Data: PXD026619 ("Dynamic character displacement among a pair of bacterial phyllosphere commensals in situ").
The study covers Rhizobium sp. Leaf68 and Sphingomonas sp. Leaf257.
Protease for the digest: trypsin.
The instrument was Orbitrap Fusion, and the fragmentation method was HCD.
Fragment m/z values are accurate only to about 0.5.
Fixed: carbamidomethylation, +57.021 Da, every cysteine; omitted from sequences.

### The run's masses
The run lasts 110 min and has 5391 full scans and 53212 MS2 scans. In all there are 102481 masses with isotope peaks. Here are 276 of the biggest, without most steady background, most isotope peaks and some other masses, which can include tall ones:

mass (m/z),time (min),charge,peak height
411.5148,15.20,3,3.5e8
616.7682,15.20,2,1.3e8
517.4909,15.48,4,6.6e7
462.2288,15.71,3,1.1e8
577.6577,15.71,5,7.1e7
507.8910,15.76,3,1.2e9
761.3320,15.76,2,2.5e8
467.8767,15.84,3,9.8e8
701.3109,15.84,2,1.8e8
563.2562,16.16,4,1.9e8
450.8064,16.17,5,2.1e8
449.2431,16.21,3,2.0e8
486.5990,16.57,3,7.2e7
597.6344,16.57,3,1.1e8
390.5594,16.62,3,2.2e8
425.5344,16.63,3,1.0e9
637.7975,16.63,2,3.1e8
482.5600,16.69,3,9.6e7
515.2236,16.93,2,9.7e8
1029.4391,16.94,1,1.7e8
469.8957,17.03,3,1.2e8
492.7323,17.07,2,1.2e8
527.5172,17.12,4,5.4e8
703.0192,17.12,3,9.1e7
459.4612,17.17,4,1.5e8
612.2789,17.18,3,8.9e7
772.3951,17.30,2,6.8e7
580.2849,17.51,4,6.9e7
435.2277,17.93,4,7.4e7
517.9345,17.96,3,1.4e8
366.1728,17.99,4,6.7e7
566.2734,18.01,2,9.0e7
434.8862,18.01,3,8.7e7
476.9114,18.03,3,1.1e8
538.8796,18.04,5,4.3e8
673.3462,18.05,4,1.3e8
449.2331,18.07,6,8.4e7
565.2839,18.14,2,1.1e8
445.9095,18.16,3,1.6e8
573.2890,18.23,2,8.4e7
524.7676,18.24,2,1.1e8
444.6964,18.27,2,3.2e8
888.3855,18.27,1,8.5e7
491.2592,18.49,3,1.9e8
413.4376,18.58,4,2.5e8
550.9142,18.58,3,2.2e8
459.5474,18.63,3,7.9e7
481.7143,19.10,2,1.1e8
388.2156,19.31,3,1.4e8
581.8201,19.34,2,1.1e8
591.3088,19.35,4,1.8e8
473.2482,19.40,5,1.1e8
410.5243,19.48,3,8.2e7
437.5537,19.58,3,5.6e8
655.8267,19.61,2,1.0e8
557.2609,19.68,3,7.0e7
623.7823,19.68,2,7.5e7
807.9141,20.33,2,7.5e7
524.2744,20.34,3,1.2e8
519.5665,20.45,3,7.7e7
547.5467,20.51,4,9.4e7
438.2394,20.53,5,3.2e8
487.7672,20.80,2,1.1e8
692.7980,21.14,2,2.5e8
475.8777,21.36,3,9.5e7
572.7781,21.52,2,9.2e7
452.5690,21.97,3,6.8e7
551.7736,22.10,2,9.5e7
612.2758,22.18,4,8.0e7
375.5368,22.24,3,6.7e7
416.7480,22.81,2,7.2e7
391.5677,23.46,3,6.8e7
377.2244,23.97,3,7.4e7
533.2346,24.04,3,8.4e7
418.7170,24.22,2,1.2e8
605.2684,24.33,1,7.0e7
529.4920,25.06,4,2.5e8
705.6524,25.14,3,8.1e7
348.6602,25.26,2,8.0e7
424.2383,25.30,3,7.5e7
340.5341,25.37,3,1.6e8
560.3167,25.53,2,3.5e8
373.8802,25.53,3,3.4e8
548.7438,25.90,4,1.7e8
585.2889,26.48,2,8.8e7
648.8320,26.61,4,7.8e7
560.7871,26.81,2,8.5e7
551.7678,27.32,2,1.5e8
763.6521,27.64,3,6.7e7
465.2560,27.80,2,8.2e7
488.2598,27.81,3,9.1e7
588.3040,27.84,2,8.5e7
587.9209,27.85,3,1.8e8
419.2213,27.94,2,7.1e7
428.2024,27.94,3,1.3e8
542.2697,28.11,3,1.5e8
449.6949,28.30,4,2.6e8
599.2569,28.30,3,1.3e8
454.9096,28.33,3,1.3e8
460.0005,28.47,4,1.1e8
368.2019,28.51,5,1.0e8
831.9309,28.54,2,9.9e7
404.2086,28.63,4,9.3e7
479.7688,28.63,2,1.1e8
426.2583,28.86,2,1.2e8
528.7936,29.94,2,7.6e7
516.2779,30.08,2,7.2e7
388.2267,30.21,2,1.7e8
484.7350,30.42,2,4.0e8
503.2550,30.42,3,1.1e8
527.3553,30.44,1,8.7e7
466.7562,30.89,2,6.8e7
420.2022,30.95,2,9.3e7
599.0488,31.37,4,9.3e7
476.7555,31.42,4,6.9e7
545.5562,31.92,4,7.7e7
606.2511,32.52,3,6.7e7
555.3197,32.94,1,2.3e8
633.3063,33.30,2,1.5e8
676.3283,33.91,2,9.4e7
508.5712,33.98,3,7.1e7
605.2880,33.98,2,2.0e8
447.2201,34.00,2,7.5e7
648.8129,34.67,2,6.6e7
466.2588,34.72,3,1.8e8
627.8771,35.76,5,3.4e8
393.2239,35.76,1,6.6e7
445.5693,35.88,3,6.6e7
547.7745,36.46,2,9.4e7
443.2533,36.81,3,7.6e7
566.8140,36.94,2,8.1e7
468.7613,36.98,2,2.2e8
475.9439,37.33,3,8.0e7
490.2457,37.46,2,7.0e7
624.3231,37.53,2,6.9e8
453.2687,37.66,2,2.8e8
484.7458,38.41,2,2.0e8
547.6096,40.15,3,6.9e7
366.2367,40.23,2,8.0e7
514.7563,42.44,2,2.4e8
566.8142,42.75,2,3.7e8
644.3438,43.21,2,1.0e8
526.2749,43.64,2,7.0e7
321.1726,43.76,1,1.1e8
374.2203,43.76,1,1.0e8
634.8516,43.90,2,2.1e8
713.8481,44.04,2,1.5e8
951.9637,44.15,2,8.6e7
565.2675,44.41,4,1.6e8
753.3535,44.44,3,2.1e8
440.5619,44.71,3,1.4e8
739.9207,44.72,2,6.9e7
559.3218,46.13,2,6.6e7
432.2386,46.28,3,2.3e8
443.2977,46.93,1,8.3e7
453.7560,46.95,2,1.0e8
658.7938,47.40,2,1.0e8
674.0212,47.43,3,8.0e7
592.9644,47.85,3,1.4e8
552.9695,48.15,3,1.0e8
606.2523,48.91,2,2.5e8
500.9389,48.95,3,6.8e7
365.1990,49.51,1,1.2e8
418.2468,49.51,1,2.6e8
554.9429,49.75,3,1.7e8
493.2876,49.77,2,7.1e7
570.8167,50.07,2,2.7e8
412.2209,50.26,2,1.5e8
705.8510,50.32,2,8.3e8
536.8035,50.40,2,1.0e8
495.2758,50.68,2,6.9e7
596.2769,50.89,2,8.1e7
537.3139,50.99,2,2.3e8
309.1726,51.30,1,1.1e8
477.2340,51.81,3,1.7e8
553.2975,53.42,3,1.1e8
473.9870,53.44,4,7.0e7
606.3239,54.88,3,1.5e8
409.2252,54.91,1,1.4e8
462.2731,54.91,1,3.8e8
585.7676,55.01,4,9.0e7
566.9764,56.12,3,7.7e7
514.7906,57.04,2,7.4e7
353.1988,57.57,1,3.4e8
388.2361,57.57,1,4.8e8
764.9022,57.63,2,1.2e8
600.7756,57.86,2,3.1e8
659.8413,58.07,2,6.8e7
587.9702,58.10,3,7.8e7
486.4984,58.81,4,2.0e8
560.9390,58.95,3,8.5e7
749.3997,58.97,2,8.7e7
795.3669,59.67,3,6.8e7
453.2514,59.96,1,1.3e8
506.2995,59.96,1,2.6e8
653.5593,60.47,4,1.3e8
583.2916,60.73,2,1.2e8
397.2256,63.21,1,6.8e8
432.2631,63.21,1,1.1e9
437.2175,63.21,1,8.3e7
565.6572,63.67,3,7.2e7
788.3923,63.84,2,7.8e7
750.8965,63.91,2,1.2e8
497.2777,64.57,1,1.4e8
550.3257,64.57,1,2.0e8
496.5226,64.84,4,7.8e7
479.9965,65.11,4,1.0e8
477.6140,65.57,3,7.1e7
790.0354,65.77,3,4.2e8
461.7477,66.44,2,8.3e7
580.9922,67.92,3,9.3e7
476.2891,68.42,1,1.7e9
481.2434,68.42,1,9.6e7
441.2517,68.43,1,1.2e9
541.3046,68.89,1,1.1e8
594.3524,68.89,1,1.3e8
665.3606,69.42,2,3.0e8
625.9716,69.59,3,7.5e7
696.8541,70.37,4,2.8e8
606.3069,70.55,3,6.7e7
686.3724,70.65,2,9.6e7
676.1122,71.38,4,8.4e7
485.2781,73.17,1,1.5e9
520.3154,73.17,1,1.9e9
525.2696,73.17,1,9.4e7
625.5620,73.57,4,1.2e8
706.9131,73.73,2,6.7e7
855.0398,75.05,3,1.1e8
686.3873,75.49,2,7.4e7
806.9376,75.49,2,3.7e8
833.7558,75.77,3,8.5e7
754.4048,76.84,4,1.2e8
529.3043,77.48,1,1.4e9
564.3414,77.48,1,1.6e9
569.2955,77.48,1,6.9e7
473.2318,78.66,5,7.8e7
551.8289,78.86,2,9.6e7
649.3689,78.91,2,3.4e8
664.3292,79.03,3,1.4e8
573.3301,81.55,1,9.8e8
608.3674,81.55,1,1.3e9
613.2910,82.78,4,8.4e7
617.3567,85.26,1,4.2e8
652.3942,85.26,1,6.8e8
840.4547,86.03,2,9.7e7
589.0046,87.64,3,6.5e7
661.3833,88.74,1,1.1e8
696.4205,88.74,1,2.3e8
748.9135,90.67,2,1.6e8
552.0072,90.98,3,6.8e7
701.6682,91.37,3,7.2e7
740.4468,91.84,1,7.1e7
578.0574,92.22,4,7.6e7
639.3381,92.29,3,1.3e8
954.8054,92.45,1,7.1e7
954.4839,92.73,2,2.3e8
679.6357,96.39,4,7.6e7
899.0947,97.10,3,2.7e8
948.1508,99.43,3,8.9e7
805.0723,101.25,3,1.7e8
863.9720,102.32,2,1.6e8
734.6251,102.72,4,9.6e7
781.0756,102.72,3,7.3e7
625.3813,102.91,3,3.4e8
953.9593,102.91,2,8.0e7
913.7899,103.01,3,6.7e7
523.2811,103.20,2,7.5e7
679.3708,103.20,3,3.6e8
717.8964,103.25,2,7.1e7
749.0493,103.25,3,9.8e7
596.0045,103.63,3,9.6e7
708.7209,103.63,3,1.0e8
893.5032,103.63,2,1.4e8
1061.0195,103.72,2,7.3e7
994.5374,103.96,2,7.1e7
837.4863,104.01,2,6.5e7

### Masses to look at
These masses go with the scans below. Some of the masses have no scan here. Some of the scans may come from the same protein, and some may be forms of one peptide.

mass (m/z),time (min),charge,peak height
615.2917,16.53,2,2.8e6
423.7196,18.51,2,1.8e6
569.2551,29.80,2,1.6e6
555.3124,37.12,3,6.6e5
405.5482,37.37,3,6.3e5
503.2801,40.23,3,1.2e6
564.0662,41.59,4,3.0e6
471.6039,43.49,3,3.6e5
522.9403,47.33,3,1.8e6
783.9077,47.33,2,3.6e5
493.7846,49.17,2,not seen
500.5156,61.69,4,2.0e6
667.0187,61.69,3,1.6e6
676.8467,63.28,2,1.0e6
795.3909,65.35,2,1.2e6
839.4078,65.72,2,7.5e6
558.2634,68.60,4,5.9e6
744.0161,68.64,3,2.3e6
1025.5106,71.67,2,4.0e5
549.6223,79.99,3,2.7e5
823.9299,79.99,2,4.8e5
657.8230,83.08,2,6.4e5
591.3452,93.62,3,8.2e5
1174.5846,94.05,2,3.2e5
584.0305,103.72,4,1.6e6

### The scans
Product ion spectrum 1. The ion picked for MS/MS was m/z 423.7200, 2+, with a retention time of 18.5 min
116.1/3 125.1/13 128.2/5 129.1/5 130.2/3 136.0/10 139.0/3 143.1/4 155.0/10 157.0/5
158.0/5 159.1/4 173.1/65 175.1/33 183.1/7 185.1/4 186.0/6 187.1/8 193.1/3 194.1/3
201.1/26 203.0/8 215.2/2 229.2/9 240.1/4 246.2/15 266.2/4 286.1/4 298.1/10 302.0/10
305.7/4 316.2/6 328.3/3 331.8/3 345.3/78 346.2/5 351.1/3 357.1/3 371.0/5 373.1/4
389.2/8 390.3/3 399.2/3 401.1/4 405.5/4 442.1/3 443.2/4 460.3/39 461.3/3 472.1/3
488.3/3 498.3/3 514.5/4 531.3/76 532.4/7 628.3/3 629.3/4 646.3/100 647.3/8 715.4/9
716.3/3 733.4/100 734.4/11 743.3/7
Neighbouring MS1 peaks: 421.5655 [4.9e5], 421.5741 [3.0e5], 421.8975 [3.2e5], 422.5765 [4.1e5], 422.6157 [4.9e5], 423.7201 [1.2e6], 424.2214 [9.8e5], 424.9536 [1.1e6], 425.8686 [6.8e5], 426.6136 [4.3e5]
Possible peptides: {"LSDADVAR": 0.99}
Source protein: AAA family ATPase (N4G62_01715, A0ABU5LLE2, Sphingomonas sanguinis)
Identified fragments: 173.1: a2; 175.1: y1; 183.1: b2-H2O; 201.1: b2; 229.2: y2-NH3; 246.2: y2; 298.1: b3-H2O; 316.2: b3; 345.3: y3; 460.3: y4; 461.3: y4 iso1; 531.3: y5; 532.4: y5 iso1; 628.3: y6-H2O; 629.3: y6-NH3; 646.3: y6; 647.3: y6 iso1; 715.4: y7-H2O; 733.4: y7; 734.4: y7 iso1

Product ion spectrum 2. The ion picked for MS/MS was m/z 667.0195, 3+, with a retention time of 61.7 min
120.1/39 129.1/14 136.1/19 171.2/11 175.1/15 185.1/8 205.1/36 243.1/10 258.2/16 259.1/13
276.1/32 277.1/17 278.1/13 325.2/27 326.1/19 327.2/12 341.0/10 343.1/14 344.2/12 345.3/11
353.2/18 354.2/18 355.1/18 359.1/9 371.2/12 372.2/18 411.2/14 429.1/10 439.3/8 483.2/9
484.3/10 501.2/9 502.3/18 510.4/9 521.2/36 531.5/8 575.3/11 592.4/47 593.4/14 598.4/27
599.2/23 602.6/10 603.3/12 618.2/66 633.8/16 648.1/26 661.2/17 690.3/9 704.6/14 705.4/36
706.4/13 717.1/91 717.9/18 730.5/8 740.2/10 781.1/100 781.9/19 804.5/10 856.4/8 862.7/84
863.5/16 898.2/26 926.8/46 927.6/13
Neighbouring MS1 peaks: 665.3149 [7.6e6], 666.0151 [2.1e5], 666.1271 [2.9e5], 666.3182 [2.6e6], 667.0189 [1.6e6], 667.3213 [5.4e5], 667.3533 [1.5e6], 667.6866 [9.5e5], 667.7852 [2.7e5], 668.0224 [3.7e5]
Possible peptides: {"FGAYKVERDEVIAFAQR": 0.99}
Source protein: MaoC family dehydratase (N4G62_15935, A0ABU5LUA8, Sphingomonas sanguinis)
Identified fragments: 120.1: imm. F; 136.1: imm. Y; 175.1: y1; 205.1: b2; 258.2: b3-H2O; 276.1: b3; 439.3: b4; 521.2: y4; 592.4: y5; 593.4: y5 iso1; 598.4: b10++; 618.2: y16+++; 648.1: b11++; 661.2: parent-H2O+++; 704.6: b12++; 705.4: y6; 706.4: y6 iso1; 717.1: y12++; 740.2: b13++; 781.1: y13++; 804.5: y7; 862.7: y14++; 898.2: y15++; 926.8: y16++

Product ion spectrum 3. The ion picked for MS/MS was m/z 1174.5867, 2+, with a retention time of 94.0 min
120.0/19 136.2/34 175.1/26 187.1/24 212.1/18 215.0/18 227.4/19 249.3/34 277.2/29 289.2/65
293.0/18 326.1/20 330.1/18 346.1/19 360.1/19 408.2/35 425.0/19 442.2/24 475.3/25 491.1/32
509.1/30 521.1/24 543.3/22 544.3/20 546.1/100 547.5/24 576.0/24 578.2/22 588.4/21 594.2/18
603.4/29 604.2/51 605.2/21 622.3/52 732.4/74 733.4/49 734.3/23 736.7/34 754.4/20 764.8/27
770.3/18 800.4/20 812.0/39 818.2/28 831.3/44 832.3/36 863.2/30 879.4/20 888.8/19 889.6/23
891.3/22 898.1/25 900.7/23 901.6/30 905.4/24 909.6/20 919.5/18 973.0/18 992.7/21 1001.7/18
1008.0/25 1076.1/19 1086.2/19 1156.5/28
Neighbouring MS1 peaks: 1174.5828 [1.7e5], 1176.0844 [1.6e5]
Possible peptides: {"IYEDTITNIEPNIVWAADNR as its M+1 isotope": 0.98}
Source protein: S9 family peptidase (N4G62_12500, A0ABU5LSF5, Sphingomonas sanguinis)
Identified fragments: 136.2: imm. Y; 175.1: y1; 249.3: a2; 277.2: b2; 289.2: y2; 475.3: y4; 521.1: b4; 546.1: y5; 594.2: a5; 604.2: b5-H2O; 605.2: b5-H2O iso1; 622.3: b5; 732.4: y6; 831.3: y7

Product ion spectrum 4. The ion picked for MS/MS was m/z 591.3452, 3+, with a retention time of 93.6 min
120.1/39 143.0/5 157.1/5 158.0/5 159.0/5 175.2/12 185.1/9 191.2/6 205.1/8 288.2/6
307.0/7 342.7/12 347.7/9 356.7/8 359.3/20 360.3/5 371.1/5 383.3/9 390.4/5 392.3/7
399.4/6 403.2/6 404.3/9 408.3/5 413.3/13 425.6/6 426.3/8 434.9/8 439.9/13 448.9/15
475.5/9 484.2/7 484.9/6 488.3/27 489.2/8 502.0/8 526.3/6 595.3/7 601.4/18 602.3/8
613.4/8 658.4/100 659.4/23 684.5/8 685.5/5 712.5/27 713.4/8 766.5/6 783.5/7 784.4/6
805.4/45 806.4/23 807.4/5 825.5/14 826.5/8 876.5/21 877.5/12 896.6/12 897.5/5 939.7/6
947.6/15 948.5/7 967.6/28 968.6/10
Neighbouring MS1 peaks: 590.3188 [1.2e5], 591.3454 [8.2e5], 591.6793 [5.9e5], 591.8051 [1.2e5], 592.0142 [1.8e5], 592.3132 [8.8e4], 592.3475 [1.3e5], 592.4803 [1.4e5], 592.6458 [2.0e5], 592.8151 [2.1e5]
Possible peptides: {"LRQQSVLAAFGIEALR": 0.99}
Source protein: histidine kinase (SB4_00170, A0A147J3L1, Sphingomonas sanguinis)
Identified fragments: 120.1: imm. F; 175.2: y1; 288.2: y2; 356.7: b6++; 359.3: y3; 360.3: y3 iso1; 413.3: b7++; 439.9: b8-H2O++; 448.9: b8++; 475.5: b9-H2O++; 488.3: y4; 489.2: y4 iso1; 526.3: b4; 595.3: b5-H2O; 601.4: y5; 602.3: y5 iso1; 613.4: b5; 658.4: y6; 659.4: y6 iso1; 684.5: a6; 712.5: b6; 713.4: b6 iso1; 805.4: y7; 806.4: y7 iso1; 825.5: b7; 826.5: b7 iso1; 876.5: y8; 877.5: y8 iso1; 896.6: b8; 897.5: b8 iso1; 947.6: y9; 948.5: y9 iso1; 967.6: b9; 968.6: b9 iso1

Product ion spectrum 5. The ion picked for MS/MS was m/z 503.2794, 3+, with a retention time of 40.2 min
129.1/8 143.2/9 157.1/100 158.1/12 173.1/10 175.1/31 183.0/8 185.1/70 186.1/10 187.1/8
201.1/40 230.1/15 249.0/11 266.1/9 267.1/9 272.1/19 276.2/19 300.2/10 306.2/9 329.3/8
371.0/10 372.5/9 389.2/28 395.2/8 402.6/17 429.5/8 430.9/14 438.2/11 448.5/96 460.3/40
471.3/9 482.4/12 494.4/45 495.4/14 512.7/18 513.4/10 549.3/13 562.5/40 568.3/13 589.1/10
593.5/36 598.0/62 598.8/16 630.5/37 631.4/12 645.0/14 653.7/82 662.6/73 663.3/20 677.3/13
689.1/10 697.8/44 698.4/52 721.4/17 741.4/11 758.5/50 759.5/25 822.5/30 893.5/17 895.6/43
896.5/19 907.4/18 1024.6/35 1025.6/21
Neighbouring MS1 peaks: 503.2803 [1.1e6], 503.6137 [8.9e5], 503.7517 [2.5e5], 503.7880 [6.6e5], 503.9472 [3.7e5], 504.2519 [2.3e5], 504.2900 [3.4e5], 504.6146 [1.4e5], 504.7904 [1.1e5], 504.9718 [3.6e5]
Possible peptides: {"LAEAVEHQQLLTR": 0.99}
Source protein: histidine kinase (SB4_00170, A0A147J3L1, Sphingomonas sanguinis)
Identified fragments: 157.1: a2 or y1-H2O; 175.1: y1; 185.1: b2; 276.2: y2; 389.2: y3; 430.9: b8-H2O++; 448.5: y7++; 512.7: y8++; 562.5: y9++; 589.1: y10-H2O++; 598.0: y10++; 630.5: y5; 631.4: y5 iso1; 662.6: y11++; 697.8: y12++; 741.4: y6-NH3; 758.5: y6; 759.5: y6 iso1; 895.6: y7; 896.5: y7 iso1; 1024.6: y8; 1025.6: y8 iso1

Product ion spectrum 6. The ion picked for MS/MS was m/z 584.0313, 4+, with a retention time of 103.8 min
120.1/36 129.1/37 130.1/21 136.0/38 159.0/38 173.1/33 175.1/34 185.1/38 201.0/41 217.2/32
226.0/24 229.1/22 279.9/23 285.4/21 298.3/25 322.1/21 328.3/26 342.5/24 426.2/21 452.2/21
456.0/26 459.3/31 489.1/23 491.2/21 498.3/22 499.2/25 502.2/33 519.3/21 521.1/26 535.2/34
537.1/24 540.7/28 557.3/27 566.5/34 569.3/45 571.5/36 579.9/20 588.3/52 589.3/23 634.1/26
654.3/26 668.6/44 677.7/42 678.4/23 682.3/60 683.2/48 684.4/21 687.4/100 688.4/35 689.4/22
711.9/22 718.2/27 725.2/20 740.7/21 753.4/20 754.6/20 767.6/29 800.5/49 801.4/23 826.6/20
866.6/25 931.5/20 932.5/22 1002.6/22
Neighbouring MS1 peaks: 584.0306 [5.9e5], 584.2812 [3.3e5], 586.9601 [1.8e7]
Possible peptides: {"LSASGWHTASMAMAMIVEHFR": 0.99}
Source protein: MaoC family dehydratase (N4G62_15935, A0ABU5LUA8, Sphingomonas sanguinis)
Identified fragments: 120.1: imm. F; 159.0: imm. W; 173.1: a2; 175.1: y1; 201.0: b2; 322.1: y2; 459.3: y3; 579.9: parent-H2O++++; 588.3: y4; 589.3: y4 iso1; 668.6: y11++; 687.4: y5; 688.4: y5 iso1; 711.9: y12++ or y19+++; 767.6: b15++; 800.5: y6; 801.4: y6 iso1; 866.6: y15++; 931.5: y7; 1002.6: y8

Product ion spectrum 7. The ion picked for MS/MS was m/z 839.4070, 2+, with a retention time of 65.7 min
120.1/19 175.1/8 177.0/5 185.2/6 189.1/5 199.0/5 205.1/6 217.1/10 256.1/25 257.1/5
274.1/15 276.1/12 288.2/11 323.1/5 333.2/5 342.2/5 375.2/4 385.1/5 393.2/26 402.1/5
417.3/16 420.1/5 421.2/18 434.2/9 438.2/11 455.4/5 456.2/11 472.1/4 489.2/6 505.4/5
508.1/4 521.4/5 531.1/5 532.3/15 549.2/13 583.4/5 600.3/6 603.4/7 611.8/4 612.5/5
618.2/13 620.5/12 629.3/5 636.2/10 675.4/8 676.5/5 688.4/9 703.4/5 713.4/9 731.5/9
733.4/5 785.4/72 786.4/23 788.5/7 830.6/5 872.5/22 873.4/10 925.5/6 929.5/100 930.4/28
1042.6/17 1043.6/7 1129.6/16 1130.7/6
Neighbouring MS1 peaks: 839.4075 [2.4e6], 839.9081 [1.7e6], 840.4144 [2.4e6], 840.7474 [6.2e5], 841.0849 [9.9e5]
Possible peptides: {"DTGFQSIGSPGVDELR": 0.99}
Source protein: MaoC family dehydratase (N4G62_15935, A0ABU5LUA8, Sphingomonas sanguinis)
Identified fragments: 120.1: imm. F; 175.1: y1; 189.1: a2; 199.0: b2-H2O; 217.1: b2; 256.1: b3-H2O; 274.1: b3; 288.2: y2; 393.2: a4; 417.3: y3; 421.2: b4; 532.3: y4; 549.2: b5; 618.2: b6-H2O; 620.5: y12-H2O++; 629.3: y12++; 636.2: b6; 688.4: y6; 731.5: y14++ or b7-H2O; 785.4: y7; 786.4: y7 iso1; 788.5: b8-H2O; 830.6: parent-H2O++; 872.5: y8; 873.4: y8 iso1; 929.5: y9; 930.4: y9 iso1; 1042.6: y10; 1043.6: y10 iso1; 1129.6: y11; 1130.7: y11 iso1

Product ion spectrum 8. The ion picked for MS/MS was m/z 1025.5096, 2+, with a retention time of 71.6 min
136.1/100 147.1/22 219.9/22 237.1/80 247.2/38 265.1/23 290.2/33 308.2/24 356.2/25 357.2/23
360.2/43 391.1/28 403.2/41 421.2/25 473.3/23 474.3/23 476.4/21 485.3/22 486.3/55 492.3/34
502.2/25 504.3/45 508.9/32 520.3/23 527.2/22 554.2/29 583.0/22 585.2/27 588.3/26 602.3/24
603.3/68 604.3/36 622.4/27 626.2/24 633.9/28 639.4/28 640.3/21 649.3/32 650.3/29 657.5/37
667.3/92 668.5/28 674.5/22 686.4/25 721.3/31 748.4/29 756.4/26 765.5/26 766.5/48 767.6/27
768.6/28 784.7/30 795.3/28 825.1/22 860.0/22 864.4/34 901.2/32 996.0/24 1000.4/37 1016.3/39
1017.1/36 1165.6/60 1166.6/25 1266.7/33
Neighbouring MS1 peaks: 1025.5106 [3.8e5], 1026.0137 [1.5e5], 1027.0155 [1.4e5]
Possible peptides: {"YTYGSLVTPTTTYEINAR": 0.90}
Source protein: S9 family peptidase (N4G62_12500, A0ABU5LSF5, Sphingomonas sanguinis)
Identified fragments: 237.1: a2; 247.2: b2-H2O; 265.1: b2; 360.2: y3; 473.3: y4; 485.3: b4; 554.2: b5-H2O; 585.2: y5-NH3; 602.3: y5; 633.9: y11++; 667.3: b6-H2O; 668.5: b6-H2O iso1; 748.4: y6-NH3; 756.4: a7; 765.5: y6; 766.5: b7-H2O; 767.6: b7-H2O iso1; 1016.3: parent-H2O++; 1165.6: y10; 1266.7: y11

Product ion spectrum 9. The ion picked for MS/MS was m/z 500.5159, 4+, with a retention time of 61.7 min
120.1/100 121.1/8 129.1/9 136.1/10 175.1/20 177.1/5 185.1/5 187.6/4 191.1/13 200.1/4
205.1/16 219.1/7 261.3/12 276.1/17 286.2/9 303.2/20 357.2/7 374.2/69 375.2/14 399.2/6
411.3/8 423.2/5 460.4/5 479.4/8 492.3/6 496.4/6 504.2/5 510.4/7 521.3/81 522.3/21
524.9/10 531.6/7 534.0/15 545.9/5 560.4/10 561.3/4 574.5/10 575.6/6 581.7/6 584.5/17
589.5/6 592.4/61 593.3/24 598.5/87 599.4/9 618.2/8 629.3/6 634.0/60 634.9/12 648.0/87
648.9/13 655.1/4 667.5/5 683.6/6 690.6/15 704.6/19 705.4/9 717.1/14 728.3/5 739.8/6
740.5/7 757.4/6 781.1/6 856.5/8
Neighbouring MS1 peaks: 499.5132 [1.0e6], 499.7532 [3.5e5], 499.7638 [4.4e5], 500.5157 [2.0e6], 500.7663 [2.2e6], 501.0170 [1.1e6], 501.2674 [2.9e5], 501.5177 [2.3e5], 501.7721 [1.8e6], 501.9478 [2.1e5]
Same neutral mass as scan 2, at another charge and at about the same time. The peaks in common include that scan's b11++, b12++, y1, y4, y5, y6, y12++ and y13++.
Possible peptides: {"FGAYKVERDEVIAFAQR": 0.99}
Source protein: MaoC family dehydratase (N4G62_15935, A0ABU5LUA8, Sphingomonas sanguinis)
Identified fragments: 120.1: imm. F; 136.1: imm. Y; 175.1: y1; 177.1: a2; 187.6: y3++; 205.1: b2; 261.3: y4++; 276.1: b3; 286.2: y2-NH3; 303.2: y2; 357.2: y3-NH3; 374.2: y3; 375.2: y3 iso1; 411.3: a4; 521.3: y4; 522.3: y4 iso1; 524.9: y9++ or b9-H2O++; 534.0: b9++; 592.4: y5; 593.3: y5 iso1; 598.5: b10++; 648.0: b11++; 667.5: y11++; 704.6: b12++; 705.4: y6; 717.1: y12++; 781.1: y13++

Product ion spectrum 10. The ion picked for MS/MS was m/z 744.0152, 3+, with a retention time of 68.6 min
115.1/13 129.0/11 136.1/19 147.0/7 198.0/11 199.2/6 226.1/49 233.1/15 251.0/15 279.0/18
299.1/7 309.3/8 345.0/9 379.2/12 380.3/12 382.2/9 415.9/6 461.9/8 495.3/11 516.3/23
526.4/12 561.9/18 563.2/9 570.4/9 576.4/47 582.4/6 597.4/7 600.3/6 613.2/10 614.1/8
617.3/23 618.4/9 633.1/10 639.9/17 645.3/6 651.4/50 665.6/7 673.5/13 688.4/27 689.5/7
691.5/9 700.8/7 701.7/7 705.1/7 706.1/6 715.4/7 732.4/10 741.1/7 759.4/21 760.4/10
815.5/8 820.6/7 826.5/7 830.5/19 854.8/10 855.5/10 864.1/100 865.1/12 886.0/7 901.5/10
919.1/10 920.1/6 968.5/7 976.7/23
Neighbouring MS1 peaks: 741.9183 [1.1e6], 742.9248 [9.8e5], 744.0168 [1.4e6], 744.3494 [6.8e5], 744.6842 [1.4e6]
Possible peptides: {"YDPQPFHLSDEAAAATHFGR": 0.99}
Source protein: MaoC family dehydratase (N4G62_15935, A0ABU5LUA8, Sphingomonas sanguinis)
Identified fragments: 136.1: imm. Y; 251.0: a2; 279.0: b2; 309.3: y5++; 379.2: y3; 380.3: y7++; 415.9: y8++; 516.3: y4; 576.4: y16+++; 600.3: y5-NH3; 617.3: y5; 618.4: y5 iso1; 651.4: y18+++; 673.5: y13++; 688.4: y6; 689.5: y6 iso1; 700.8: b12++; 759.4: y7; 760.4: y7 iso1; 815.5: y15++; 830.5: y8; 864.1: y16++; 901.5: y9; 919.1: y17-H2O++; 976.7: y18++

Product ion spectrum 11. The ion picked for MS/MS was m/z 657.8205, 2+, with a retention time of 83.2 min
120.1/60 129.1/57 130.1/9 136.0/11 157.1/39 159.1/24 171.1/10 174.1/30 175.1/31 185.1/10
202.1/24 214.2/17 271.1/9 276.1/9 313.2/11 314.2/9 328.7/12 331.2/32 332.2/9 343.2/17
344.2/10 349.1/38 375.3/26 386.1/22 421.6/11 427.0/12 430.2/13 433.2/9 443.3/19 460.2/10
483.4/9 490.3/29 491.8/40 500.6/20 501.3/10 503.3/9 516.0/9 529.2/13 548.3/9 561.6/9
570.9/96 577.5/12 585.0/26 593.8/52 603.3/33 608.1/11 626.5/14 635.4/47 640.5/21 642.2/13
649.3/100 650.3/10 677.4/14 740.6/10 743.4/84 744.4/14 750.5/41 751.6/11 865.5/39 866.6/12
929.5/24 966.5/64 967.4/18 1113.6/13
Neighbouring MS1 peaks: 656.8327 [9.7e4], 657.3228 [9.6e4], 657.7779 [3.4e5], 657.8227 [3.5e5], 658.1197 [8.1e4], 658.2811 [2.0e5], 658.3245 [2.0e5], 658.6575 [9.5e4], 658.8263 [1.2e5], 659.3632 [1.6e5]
Possible peptides: {"NSFTDFIDVTR": 0.99}
Source protein: S9 family peptidase (N4G62_12500, A0ABU5LSF5, Sphingomonas sanguinis)
Identified fragments: 120.1: imm. F; 157.1: y1-H2O; 174.1: a2; 175.1: y1; 185.1: b2-NH3; 202.1: b2; 276.1: y2; 331.2: b3-H2O; 349.1: b3; 375.3: y3; 433.2: b4-NH3; 490.3: y4; 548.3: b5-NH3 or y9-H2O++; 603.3: y5; 649.3: parent-H2O++; 750.5: y6; 751.6: y6 iso1; 865.5: y7; 866.6: y7 iso1; 966.5: y8; 967.4: y8 iso1; 1113.6: y9

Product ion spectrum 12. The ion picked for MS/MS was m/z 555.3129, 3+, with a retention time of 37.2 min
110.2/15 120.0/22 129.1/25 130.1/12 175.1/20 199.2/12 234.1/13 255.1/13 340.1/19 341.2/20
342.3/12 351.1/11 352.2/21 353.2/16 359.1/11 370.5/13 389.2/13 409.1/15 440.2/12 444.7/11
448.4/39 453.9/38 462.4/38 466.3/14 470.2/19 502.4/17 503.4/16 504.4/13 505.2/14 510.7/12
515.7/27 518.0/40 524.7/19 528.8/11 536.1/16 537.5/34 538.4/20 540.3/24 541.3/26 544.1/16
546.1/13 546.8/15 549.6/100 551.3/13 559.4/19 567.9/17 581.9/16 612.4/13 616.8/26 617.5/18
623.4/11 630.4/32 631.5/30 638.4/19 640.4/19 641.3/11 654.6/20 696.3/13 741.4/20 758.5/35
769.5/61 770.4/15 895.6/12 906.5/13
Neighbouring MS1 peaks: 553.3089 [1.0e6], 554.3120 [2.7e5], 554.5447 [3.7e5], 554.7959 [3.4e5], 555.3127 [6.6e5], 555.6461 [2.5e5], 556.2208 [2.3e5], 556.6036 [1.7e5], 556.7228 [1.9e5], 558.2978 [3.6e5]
Relative to scan 5, the neutral mass is about 156.10 Da heavier. Recurring here: scan 5's y1, y3, y5, y6, y7 and y7++. Moved by the same mass: that scan's b2 to 341.2 (b3 here).
Possible peptides: {"RLAEAVEHQQLLTR": 0.99}
Source protein: histidine kinase (SB4_00170, A0A147J3L1, Sphingomonas sanguinis)
Identified fragments: 110.2: imm. H; 129.1: a1; 175.1: y1; 341.2: b3; 389.2: y3; 448.4: y7++; 453.9: b8++; 470.2: b4; 502.4: y4; 518.0: b9++; 541.3: b5; 549.6: parent-H2O+++; 581.9: b10++; 612.4: y5-H2O or a6; 623.4: b6-NH3; 630.4: y5; 638.4: b11++; 640.4: b6; 758.5: y6; 769.5: b7; 770.4: b7 iso1; 895.6: y7; 906.5: b8

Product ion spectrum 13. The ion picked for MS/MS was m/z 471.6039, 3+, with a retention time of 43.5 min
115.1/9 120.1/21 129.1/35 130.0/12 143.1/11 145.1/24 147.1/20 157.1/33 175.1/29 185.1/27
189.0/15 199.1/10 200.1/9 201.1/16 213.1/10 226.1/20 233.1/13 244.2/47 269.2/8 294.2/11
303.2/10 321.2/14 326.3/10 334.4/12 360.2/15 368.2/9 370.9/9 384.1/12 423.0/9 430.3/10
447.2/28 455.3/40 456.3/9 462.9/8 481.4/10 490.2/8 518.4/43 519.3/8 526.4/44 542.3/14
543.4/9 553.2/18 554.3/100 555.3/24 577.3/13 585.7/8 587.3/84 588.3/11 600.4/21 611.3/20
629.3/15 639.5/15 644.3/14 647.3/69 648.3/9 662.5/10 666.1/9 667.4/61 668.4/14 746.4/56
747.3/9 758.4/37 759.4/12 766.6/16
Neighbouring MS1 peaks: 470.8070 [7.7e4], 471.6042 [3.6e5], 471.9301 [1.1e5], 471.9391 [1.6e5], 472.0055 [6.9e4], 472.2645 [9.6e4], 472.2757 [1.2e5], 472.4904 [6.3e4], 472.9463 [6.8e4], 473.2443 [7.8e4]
Possible peptides: {"RAINVLVEASGQR": 0.99}
Source protein: histidine kinase (SB4_00170, A0A147J3L1, Sphingomonas sanguinis)
Identified fragments: 129.1: a1; 157.1: y1-H2O; 175.1: y1; 303.2: y2; 334.4: b6++; 360.2: y3; 447.2: y4; 455.3: b4; 456.3: b4 iso1; 518.4: y5; 519.3: y5 iso1; 526.4: a5; 554.3: b5; 555.3: b5 iso1; 647.3: y6; 648.3: y6 iso1; 667.4: b6; 668.4: b6 iso1; 746.4: y7; 747.3: y7 iso1; 766.6: b7

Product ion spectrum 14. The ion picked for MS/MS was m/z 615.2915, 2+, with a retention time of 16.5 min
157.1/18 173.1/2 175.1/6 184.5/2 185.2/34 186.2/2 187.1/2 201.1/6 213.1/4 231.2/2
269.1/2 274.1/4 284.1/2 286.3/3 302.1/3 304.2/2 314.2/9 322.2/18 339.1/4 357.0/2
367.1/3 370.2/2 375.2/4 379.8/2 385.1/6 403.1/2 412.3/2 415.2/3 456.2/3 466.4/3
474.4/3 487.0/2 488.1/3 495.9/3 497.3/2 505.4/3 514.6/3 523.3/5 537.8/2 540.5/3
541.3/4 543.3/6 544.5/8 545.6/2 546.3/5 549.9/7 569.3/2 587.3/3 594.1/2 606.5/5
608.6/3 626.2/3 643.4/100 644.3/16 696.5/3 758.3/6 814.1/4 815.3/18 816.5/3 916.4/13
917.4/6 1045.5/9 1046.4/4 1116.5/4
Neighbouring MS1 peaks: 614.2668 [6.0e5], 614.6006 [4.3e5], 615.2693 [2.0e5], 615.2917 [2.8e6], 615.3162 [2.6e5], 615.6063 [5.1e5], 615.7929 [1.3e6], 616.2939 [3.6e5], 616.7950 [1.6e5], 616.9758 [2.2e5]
Possible peptides: {"IAETGDPGNAER": 0.99}
Source protein: AAA family ATPase (N4G62_01715, A0ABU5LLE2, Sphingomonas sanguinis)
Identified fragments: 157.1: a2 or y1-H2O; 175.1: y1; 185.2: b2; 304.2: y2; 314.2: b3; 322.2: y6++; 375.2: y3; 379.8: y7++; 415.2: b4; 523.3: y10++; 546.3: y5; 569.3: b6-H2O; 587.3: b6; 626.2: y6-NH3; 643.4: y6; 644.3: y6 iso1; 758.3: y7; 815.3: y8; 816.5: y8 iso1; 916.4: y9; 917.4: y9 iso1; 1045.5: y10; 1046.4: y10 iso1; 1116.5: y11

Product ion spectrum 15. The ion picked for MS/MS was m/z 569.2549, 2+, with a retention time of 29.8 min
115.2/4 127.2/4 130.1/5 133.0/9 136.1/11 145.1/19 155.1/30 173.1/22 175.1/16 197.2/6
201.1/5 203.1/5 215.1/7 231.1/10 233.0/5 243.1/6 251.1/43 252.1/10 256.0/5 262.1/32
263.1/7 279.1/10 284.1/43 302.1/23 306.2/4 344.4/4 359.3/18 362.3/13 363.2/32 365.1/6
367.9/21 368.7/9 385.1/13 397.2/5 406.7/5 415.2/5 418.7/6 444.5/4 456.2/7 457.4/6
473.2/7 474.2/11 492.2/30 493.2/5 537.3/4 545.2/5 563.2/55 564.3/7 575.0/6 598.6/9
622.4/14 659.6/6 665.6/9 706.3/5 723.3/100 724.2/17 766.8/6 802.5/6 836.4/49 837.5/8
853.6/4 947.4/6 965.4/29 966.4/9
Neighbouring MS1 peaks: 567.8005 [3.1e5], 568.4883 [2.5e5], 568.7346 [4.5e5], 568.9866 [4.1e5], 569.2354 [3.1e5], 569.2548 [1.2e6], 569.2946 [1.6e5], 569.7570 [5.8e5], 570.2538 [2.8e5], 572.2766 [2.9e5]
Possible peptides: {"ATELCAEGMR": 0.99}
Source protein: histidine kinase (SB4_00170, A0A147J3L1, Sphingomonas sanguinis)
Identified fragments: 145.1: a2; 155.1: b2-H2O; 173.1: b2; 175.1: y1; 284.1: b3-H2O; 302.1: b3; 306.2: y2; 362.3: y6++; 363.2: y3; 397.2: b4-H2O; 415.2: b4; 418.7: y7++; 474.2: y4-H2O or y8-H2O++; 492.2: y4; 493.2: y4 iso1; 545.2: y5-H2O; 563.2: y5; 564.3: y5 iso1; 706.3: y6-NH3; 723.3: y6; 724.2: y6 iso1; 836.4: y7; 837.5: y7 iso1; 947.4: y8-H2O; 965.4: y8; 966.4: y8 iso1

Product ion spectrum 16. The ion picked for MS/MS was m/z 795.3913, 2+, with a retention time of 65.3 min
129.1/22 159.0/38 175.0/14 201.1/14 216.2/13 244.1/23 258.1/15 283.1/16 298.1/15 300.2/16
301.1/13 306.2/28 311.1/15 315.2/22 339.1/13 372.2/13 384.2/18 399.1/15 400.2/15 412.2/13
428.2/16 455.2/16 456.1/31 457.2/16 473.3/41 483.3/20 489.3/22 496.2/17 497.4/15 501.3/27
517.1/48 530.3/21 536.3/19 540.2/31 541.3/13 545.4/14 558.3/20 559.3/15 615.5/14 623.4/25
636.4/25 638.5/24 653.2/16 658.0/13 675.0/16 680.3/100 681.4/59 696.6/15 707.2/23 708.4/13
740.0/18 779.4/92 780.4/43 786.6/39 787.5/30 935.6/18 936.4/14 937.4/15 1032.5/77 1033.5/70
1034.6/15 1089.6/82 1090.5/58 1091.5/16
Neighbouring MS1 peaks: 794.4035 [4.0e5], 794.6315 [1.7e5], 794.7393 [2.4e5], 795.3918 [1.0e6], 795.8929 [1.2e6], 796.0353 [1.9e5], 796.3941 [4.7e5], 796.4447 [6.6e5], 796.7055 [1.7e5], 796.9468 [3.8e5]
Possible peptides: {"TGVGWGPGVVGSTEMR": 0.99}
Source protein: histidine kinase (SB4_00170, A0A147J3L1, Sphingomonas sanguinis)
Identified fragments: 175.0: y1; 258.1: b3; 306.2: y2; 315.2: b4; 473.3: a5; 483.3: b5-H2O; 501.3: b5; 517.1: y10++; 530.3: a6; 536.3: y4; 540.2: b6-H2O; 541.3: b6-H2O iso1; 545.4: y11++; 558.3: b6; 623.4: y5; 638.5: y12++; 680.3: y6; 681.4: y6 iso1; 779.4: y7; 780.4: y7 iso1; 786.6: parent-H2O++; 935.6: y9; 936.4: y9 iso1; 1032.5: y10; 1089.6: y11; 1090.5: y11 iso1

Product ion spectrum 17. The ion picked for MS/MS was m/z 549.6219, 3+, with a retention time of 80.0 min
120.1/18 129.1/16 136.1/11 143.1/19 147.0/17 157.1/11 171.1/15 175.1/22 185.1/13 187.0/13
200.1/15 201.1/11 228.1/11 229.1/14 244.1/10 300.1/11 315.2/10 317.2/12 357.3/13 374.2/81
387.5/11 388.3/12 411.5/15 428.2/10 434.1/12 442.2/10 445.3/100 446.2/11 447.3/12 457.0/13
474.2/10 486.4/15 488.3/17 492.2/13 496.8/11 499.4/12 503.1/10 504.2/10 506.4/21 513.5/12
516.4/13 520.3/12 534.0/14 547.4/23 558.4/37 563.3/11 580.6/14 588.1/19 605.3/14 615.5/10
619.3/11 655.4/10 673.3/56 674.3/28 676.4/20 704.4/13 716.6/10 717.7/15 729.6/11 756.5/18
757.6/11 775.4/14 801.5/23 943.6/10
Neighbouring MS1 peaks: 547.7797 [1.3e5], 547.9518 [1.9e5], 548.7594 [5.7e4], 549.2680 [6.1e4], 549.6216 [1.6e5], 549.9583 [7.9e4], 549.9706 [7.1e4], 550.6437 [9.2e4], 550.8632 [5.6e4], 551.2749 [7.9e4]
Possible peptides: {"VALDAYAAAQDLAGAAR": 0.99}
Source protein: AAA family ATPase (N4G62_01715, A0ABU5LLE2, Sphingomonas sanguinis)
Identified fragments: 136.1: imm. Y; 143.1: a2; 157.1: y1-H2O; 171.1: b2; 175.1: y1; 229.1: y2-NH3; 317.2: y3; 374.2: y4; 388.3: b8++; 445.3: y5; 446.2: y5 iso1; 558.4: y6; 605.3: a6; 655.4: y7-H2O; 673.3: y7; 674.3: y7 iso1; 676.4: a7; 704.4: b7; 775.4: b8; 801.5: y8; 943.6: y10

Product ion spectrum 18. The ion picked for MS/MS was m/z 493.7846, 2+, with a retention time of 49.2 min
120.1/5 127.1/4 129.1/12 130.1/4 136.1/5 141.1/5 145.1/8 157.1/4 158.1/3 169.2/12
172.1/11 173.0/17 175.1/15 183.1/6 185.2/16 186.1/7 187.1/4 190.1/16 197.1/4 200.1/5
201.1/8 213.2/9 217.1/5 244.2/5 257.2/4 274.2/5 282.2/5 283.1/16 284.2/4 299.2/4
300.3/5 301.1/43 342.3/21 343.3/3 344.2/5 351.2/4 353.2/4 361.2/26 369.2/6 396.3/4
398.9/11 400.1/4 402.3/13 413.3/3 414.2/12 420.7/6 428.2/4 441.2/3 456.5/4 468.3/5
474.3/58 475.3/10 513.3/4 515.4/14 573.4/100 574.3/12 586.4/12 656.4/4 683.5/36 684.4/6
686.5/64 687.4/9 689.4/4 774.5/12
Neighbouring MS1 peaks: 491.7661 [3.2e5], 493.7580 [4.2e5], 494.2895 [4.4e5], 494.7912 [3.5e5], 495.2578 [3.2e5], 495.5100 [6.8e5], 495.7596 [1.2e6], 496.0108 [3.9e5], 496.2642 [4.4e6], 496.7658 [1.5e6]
Possible peptides: {"DGQIVLSVR": 0.99}
Source protein: histidine kinase (SB4_00170, A0A147J3L1, Sphingomonas sanguinis)
Identified fragments: 145.1: a2; 157.1: y1-H2O; 173.0: b2; 175.1: y1; 257.2: y2-NH3; 274.2: y2; 283.1: b3-H2O; 301.1: b3; 361.2: y3; 396.3: b4-H2O; 398.9: y7-H2O++; 414.2: b4; 474.3: y4; 475.3: y4 iso1; 513.3: b5; 573.4: y5; 574.3: y5 iso1; 686.5: y6; 687.4: y6 iso1

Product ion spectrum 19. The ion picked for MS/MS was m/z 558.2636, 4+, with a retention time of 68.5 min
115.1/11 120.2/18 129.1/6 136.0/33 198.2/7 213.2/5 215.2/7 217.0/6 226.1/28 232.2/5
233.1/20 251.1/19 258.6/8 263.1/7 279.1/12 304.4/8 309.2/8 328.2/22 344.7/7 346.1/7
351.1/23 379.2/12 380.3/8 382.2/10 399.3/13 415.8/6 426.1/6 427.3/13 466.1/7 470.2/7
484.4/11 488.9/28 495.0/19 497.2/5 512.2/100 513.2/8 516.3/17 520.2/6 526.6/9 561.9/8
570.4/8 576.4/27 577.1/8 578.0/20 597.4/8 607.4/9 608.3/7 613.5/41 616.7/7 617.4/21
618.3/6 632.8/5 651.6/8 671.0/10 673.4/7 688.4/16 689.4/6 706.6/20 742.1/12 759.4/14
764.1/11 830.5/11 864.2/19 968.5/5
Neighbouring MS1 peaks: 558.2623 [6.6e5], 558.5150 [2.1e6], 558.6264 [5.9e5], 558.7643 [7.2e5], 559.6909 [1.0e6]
The same neutral mass as scan 10, at another charge and at about the same time. The peaks in common include that scan's y5++, y6, y7, y8, y8++, y13++, y16++ and y16+++.
Possible peptides: {"YDPQPFHLSDEAAAATHFGR": 0.99}
Source protein: MaoC family dehydratase (N4G62_15935, A0ABU5LUA8, Sphingomonas sanguinis)
Identified fragments: 120.2: imm. F; 136.0: imm. Y; 215.2: y2-NH3; 232.2: y2; 251.1: a2; 258.6: y4++; 279.1: b2; 309.2: y5++; 344.7: y6++; 379.2: y3; 415.8: y8++; 495.0: y14+++; 516.3: y4; 576.4: y16+++; 616.7: y12++; 617.4: y5; 618.3: y5 iso1; 673.4: y13++; 688.4: y6; 689.4: y6 iso1; 742.1: y14++; 759.4: y7; 830.5: y8; 864.2: y16++

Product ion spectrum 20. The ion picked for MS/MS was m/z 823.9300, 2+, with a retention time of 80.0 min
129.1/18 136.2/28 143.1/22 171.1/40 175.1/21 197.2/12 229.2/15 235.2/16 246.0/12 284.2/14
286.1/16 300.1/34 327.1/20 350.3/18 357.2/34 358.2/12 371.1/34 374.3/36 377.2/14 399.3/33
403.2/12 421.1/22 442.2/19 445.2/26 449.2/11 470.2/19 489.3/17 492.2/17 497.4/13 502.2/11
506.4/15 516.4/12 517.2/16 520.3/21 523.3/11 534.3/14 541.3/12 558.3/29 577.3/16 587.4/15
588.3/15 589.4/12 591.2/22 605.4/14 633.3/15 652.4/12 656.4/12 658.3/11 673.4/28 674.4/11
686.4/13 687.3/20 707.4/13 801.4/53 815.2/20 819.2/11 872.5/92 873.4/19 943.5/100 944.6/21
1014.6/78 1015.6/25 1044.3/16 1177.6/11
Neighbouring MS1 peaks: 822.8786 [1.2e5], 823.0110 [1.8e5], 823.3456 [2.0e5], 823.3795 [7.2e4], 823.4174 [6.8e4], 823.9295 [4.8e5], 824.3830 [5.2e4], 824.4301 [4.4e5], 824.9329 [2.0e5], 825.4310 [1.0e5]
The same neutral mass as scan 17, at another charge and at about the same time. Shared peaks include scan 17's b2, y1, y4, y5, y6, y7, y8 and y10.
Possible peptides: {"VALDAYAAAQDLAGAAR": 0.99}
Source protein: AAA family ATPase (N4G62_01715, A0ABU5LLE2, Sphingomonas sanguinis)
Identified fragments: 136.2: imm. Y; 143.1: a2; 171.1: b2; 175.1: y1; 229.2: y2-NH3; 246.0: y2; 284.2: b3; 300.1: y3-NH3; 357.2: y4-NH3; 358.2: y4-NH3 iso1; 374.3: y4; 399.3: b4; 442.2: a5; 445.2: y5; 470.2: b5; 541.3: y6-NH3; 558.3: y6; 605.4: a6; 633.3: b6; 656.4: y7-NH3; 673.4: y7; 674.4: y7 iso1; 686.4: b7-H2O; 801.4: y8; 815.2: parent-H2O++; 872.5: y9; 873.4: y9 iso1; 943.5: y10; 944.6: y10 iso1; 1014.6: y11; 1015.6: y11 iso1; 1177.6: y12

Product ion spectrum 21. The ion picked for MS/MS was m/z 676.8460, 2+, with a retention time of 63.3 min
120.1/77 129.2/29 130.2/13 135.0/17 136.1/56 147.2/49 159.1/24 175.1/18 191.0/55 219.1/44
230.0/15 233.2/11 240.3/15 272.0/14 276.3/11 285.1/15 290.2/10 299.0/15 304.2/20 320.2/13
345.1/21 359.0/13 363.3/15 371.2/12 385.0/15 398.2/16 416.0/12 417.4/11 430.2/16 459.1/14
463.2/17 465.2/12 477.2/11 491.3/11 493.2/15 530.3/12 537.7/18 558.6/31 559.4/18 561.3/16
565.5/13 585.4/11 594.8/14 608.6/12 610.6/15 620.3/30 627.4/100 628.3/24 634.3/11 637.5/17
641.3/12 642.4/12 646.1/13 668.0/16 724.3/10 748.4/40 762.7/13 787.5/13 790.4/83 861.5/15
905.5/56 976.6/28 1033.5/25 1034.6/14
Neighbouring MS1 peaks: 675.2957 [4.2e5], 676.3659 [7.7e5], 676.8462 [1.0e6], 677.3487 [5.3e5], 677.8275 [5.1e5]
Possible peptides: {"FATGADYPLIER": 0.99}
Source protein: S9 family peptidase (N4G62_12500, A0ABU5LSF5, Sphingomonas sanguinis)
Identified fragments: 136.1: imm. Y; 175.1: y1; 191.0: a2; 219.1: b2; 304.2: y2; 320.2: b3; 417.4: y3; 430.2: b5-H2O; 530.3: y4; 627.4: y5; 628.3: y5 iso1; 668.0: parent-H2O++; 790.4: y6; 905.5: y7; 976.6: y8; 1033.5: y9; 1034.6: y9 iso1

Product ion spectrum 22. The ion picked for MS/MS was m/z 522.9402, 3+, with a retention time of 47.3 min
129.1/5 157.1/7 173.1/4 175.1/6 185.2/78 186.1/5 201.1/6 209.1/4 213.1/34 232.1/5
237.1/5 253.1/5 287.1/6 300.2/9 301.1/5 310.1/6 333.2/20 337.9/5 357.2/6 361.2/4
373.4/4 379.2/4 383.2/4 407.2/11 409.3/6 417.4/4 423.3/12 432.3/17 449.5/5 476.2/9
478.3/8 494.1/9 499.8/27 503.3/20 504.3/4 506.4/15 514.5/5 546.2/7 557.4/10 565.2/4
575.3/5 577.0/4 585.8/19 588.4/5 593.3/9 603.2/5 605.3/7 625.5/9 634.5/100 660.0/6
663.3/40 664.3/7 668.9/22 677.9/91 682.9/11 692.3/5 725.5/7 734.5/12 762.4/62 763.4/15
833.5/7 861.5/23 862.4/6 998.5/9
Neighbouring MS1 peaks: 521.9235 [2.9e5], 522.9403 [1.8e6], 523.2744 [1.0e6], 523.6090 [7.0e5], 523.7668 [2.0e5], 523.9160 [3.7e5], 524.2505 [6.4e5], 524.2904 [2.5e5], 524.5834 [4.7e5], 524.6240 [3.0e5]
Possible peptides: {"VLSPGDHVVCAVTGR": 0.99}
Source protein: DUF2093 domain-containing protein (HKX05_12645, A0A147I981, Sphingomonas sanguinis)
Identified fragments: 157.1: y1-H2O; 175.1: y1; 185.2: a2; 213.1: b2; 232.1: y2; 300.2: b3; 333.2: y3; 379.2: b4-H2O; 432.3: y4; 499.8: y9++; 503.3: y5; 504.3: y5 iso1; 557.4: y10++; 585.8: y11++; 625.5: y12-H2O++; 634.5: y12++; 663.3: y6; 664.3: y6 iso1; 677.9: y13++; 734.5: y14++; 762.4: y7; 763.4: y7 iso1; 861.5: y8; 862.4: y8 iso1; 998.5: y9

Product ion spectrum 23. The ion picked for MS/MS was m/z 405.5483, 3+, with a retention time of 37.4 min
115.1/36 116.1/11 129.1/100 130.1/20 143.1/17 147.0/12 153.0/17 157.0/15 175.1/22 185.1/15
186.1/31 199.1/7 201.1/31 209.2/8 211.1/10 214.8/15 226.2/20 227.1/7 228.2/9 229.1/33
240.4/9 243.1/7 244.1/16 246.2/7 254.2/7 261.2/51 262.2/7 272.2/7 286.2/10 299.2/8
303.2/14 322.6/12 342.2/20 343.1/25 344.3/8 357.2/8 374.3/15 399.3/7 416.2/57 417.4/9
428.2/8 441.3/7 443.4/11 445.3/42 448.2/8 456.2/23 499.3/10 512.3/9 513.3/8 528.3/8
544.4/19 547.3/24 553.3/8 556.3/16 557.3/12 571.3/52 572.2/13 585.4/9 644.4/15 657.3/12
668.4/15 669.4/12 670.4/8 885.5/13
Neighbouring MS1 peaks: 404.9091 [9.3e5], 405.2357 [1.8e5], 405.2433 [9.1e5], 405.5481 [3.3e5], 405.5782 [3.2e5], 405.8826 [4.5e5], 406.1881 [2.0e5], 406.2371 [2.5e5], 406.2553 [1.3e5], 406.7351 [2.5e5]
Possible peptides: {"ARDLDPMLQR": 0.99}
Source protein: histidine kinase (SB4_00170, A0A147J3L1, Sphingomonas sanguinis)
Identified fragments: 115.1: b2++; 175.1: y1; 211.1: b2-NH3; 228.2: b2; 229.1: b4++; 286.2: b5++ or y2-NH3; 303.2: y2; 322.6: y5++; 343.1: b3; 399.3: y3-NH3; 416.2: y3; 417.4: y3 iso1; 456.2: b4; 547.3: y4; 553.3: b5-H2O; 571.3: b5; 644.4: y5; 668.4: b6

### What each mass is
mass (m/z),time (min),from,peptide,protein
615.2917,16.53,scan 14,IAETGDPGNAER,AAA family ATPase (A0ABU5LLE2)
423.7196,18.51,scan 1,LSDADVAR,AAA family ATPase (A0ABU5LLE2)
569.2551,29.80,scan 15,ATELCAEGMR,histidine kinase (A0A147J3L1)
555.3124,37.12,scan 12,RLAEAVEHQQLLTR,histidine kinase (A0A147J3L1)
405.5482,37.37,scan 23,ARDLDPMLQR,histidine kinase (A0A147J3L1)
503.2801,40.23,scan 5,LAEAVEHQQLLTR,histidine kinase (A0A147J3L1)
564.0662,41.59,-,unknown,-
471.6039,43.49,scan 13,RAINVLVEASGQR,histidine kinase (A0A147J3L1)
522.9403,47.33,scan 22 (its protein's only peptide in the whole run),VLSPGDHVVCAVTGR,DUF2093 domain-containing protein (A0A147I981) (rests on one peptide)
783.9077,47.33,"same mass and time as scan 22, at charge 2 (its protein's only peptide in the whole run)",VLSPGDHVVCAVTGR,DUF2093 domain-containing protein (A0A147I981) (rests on one peptide)
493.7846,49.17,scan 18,DGQIVLSVR,histidine kinase (A0A147J3L1)
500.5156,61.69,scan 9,FGAYKVERDEVIAFAQR,MaoC family dehydratase (A0ABU5LUA8)
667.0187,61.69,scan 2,FGAYKVERDEVIAFAQR,MaoC family dehydratase (A0ABU5LUA8)
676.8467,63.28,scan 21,FATGADYPLIER,S9 family peptidase (A0ABU5LSF5)
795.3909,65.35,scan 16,TGVGWGPGVVGSTEMR,histidine kinase (A0A147J3L1)
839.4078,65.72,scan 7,DTGFQSIGSPGVDELR,MaoC family dehydratase (A0ABU5LUA8)
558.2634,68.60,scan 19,YDPQPFHLSDEAAAATHFGR,MaoC family dehydratase (A0ABU5LUA8)
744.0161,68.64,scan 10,YDPQPFHLSDEAAAATHFGR,MaoC family dehydratase (A0ABU5LUA8)
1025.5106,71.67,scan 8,YTYGSLVTPTTTYEINAR,S9 family peptidase (A0ABU5LSF5)
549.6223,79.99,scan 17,VALDAYAAAQDLAGAAR,AAA family ATPase (A0ABU5LLE2)
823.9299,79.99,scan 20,VALDAYAAAQDLAGAAR,AAA family ATPase (A0ABU5LLE2)
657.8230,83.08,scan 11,NSFTDFIDVTR,S9 family peptidase (A0ABU5LSF5)
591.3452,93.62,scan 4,LRQQSVLAAFGIEALR,histidine kinase (A0A147J3L1)
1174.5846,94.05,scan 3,IYEDTITNIEPNIVWAADNR as its M+1 isotope,S9 family peptidase (A0ABU5LSF5)
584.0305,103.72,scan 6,LSASGWHTASMAMAMIVEHFR,MaoC family dehydratase (A0ABU5LUA8)

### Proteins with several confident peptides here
- Scans 1, 14, 17 and 20: 3 peptides of AAA family ATPase (N4G62_01715, A0ABU5LLE2, Sphingomonas sanguinis). These scans cover residues 181-188, 234-245 and 286-302 of its 323 residues.
- Scans 2, 6, 7, 9, 10 and 19: 4 peptides of MaoC family dehydratase (N4G62_15935, A0ABU5LUA8, Sphingomonas sanguinis). These scans cover residues 15-88 of its 150 residues.
- Scans 3, 8, 11 and 21: 4 peptides of S9 family peptidase (N4G62_12500, A0ABU5LSF5, Sphingomonas sanguinis). These scans cover residues 112-123, 186-205, 400-417 and 526-536 of its 704 residues.
- Scans 4, 5, 12, 13, 15, 16, 18 and 23: 8 peptides of histidine kinase (SB4_00170, A0A147J3L1, Sphingomonas sanguinis). These scans cover residues 21-56, 76-91, 132-144, 185-198 and 327-335 of its 391 residues.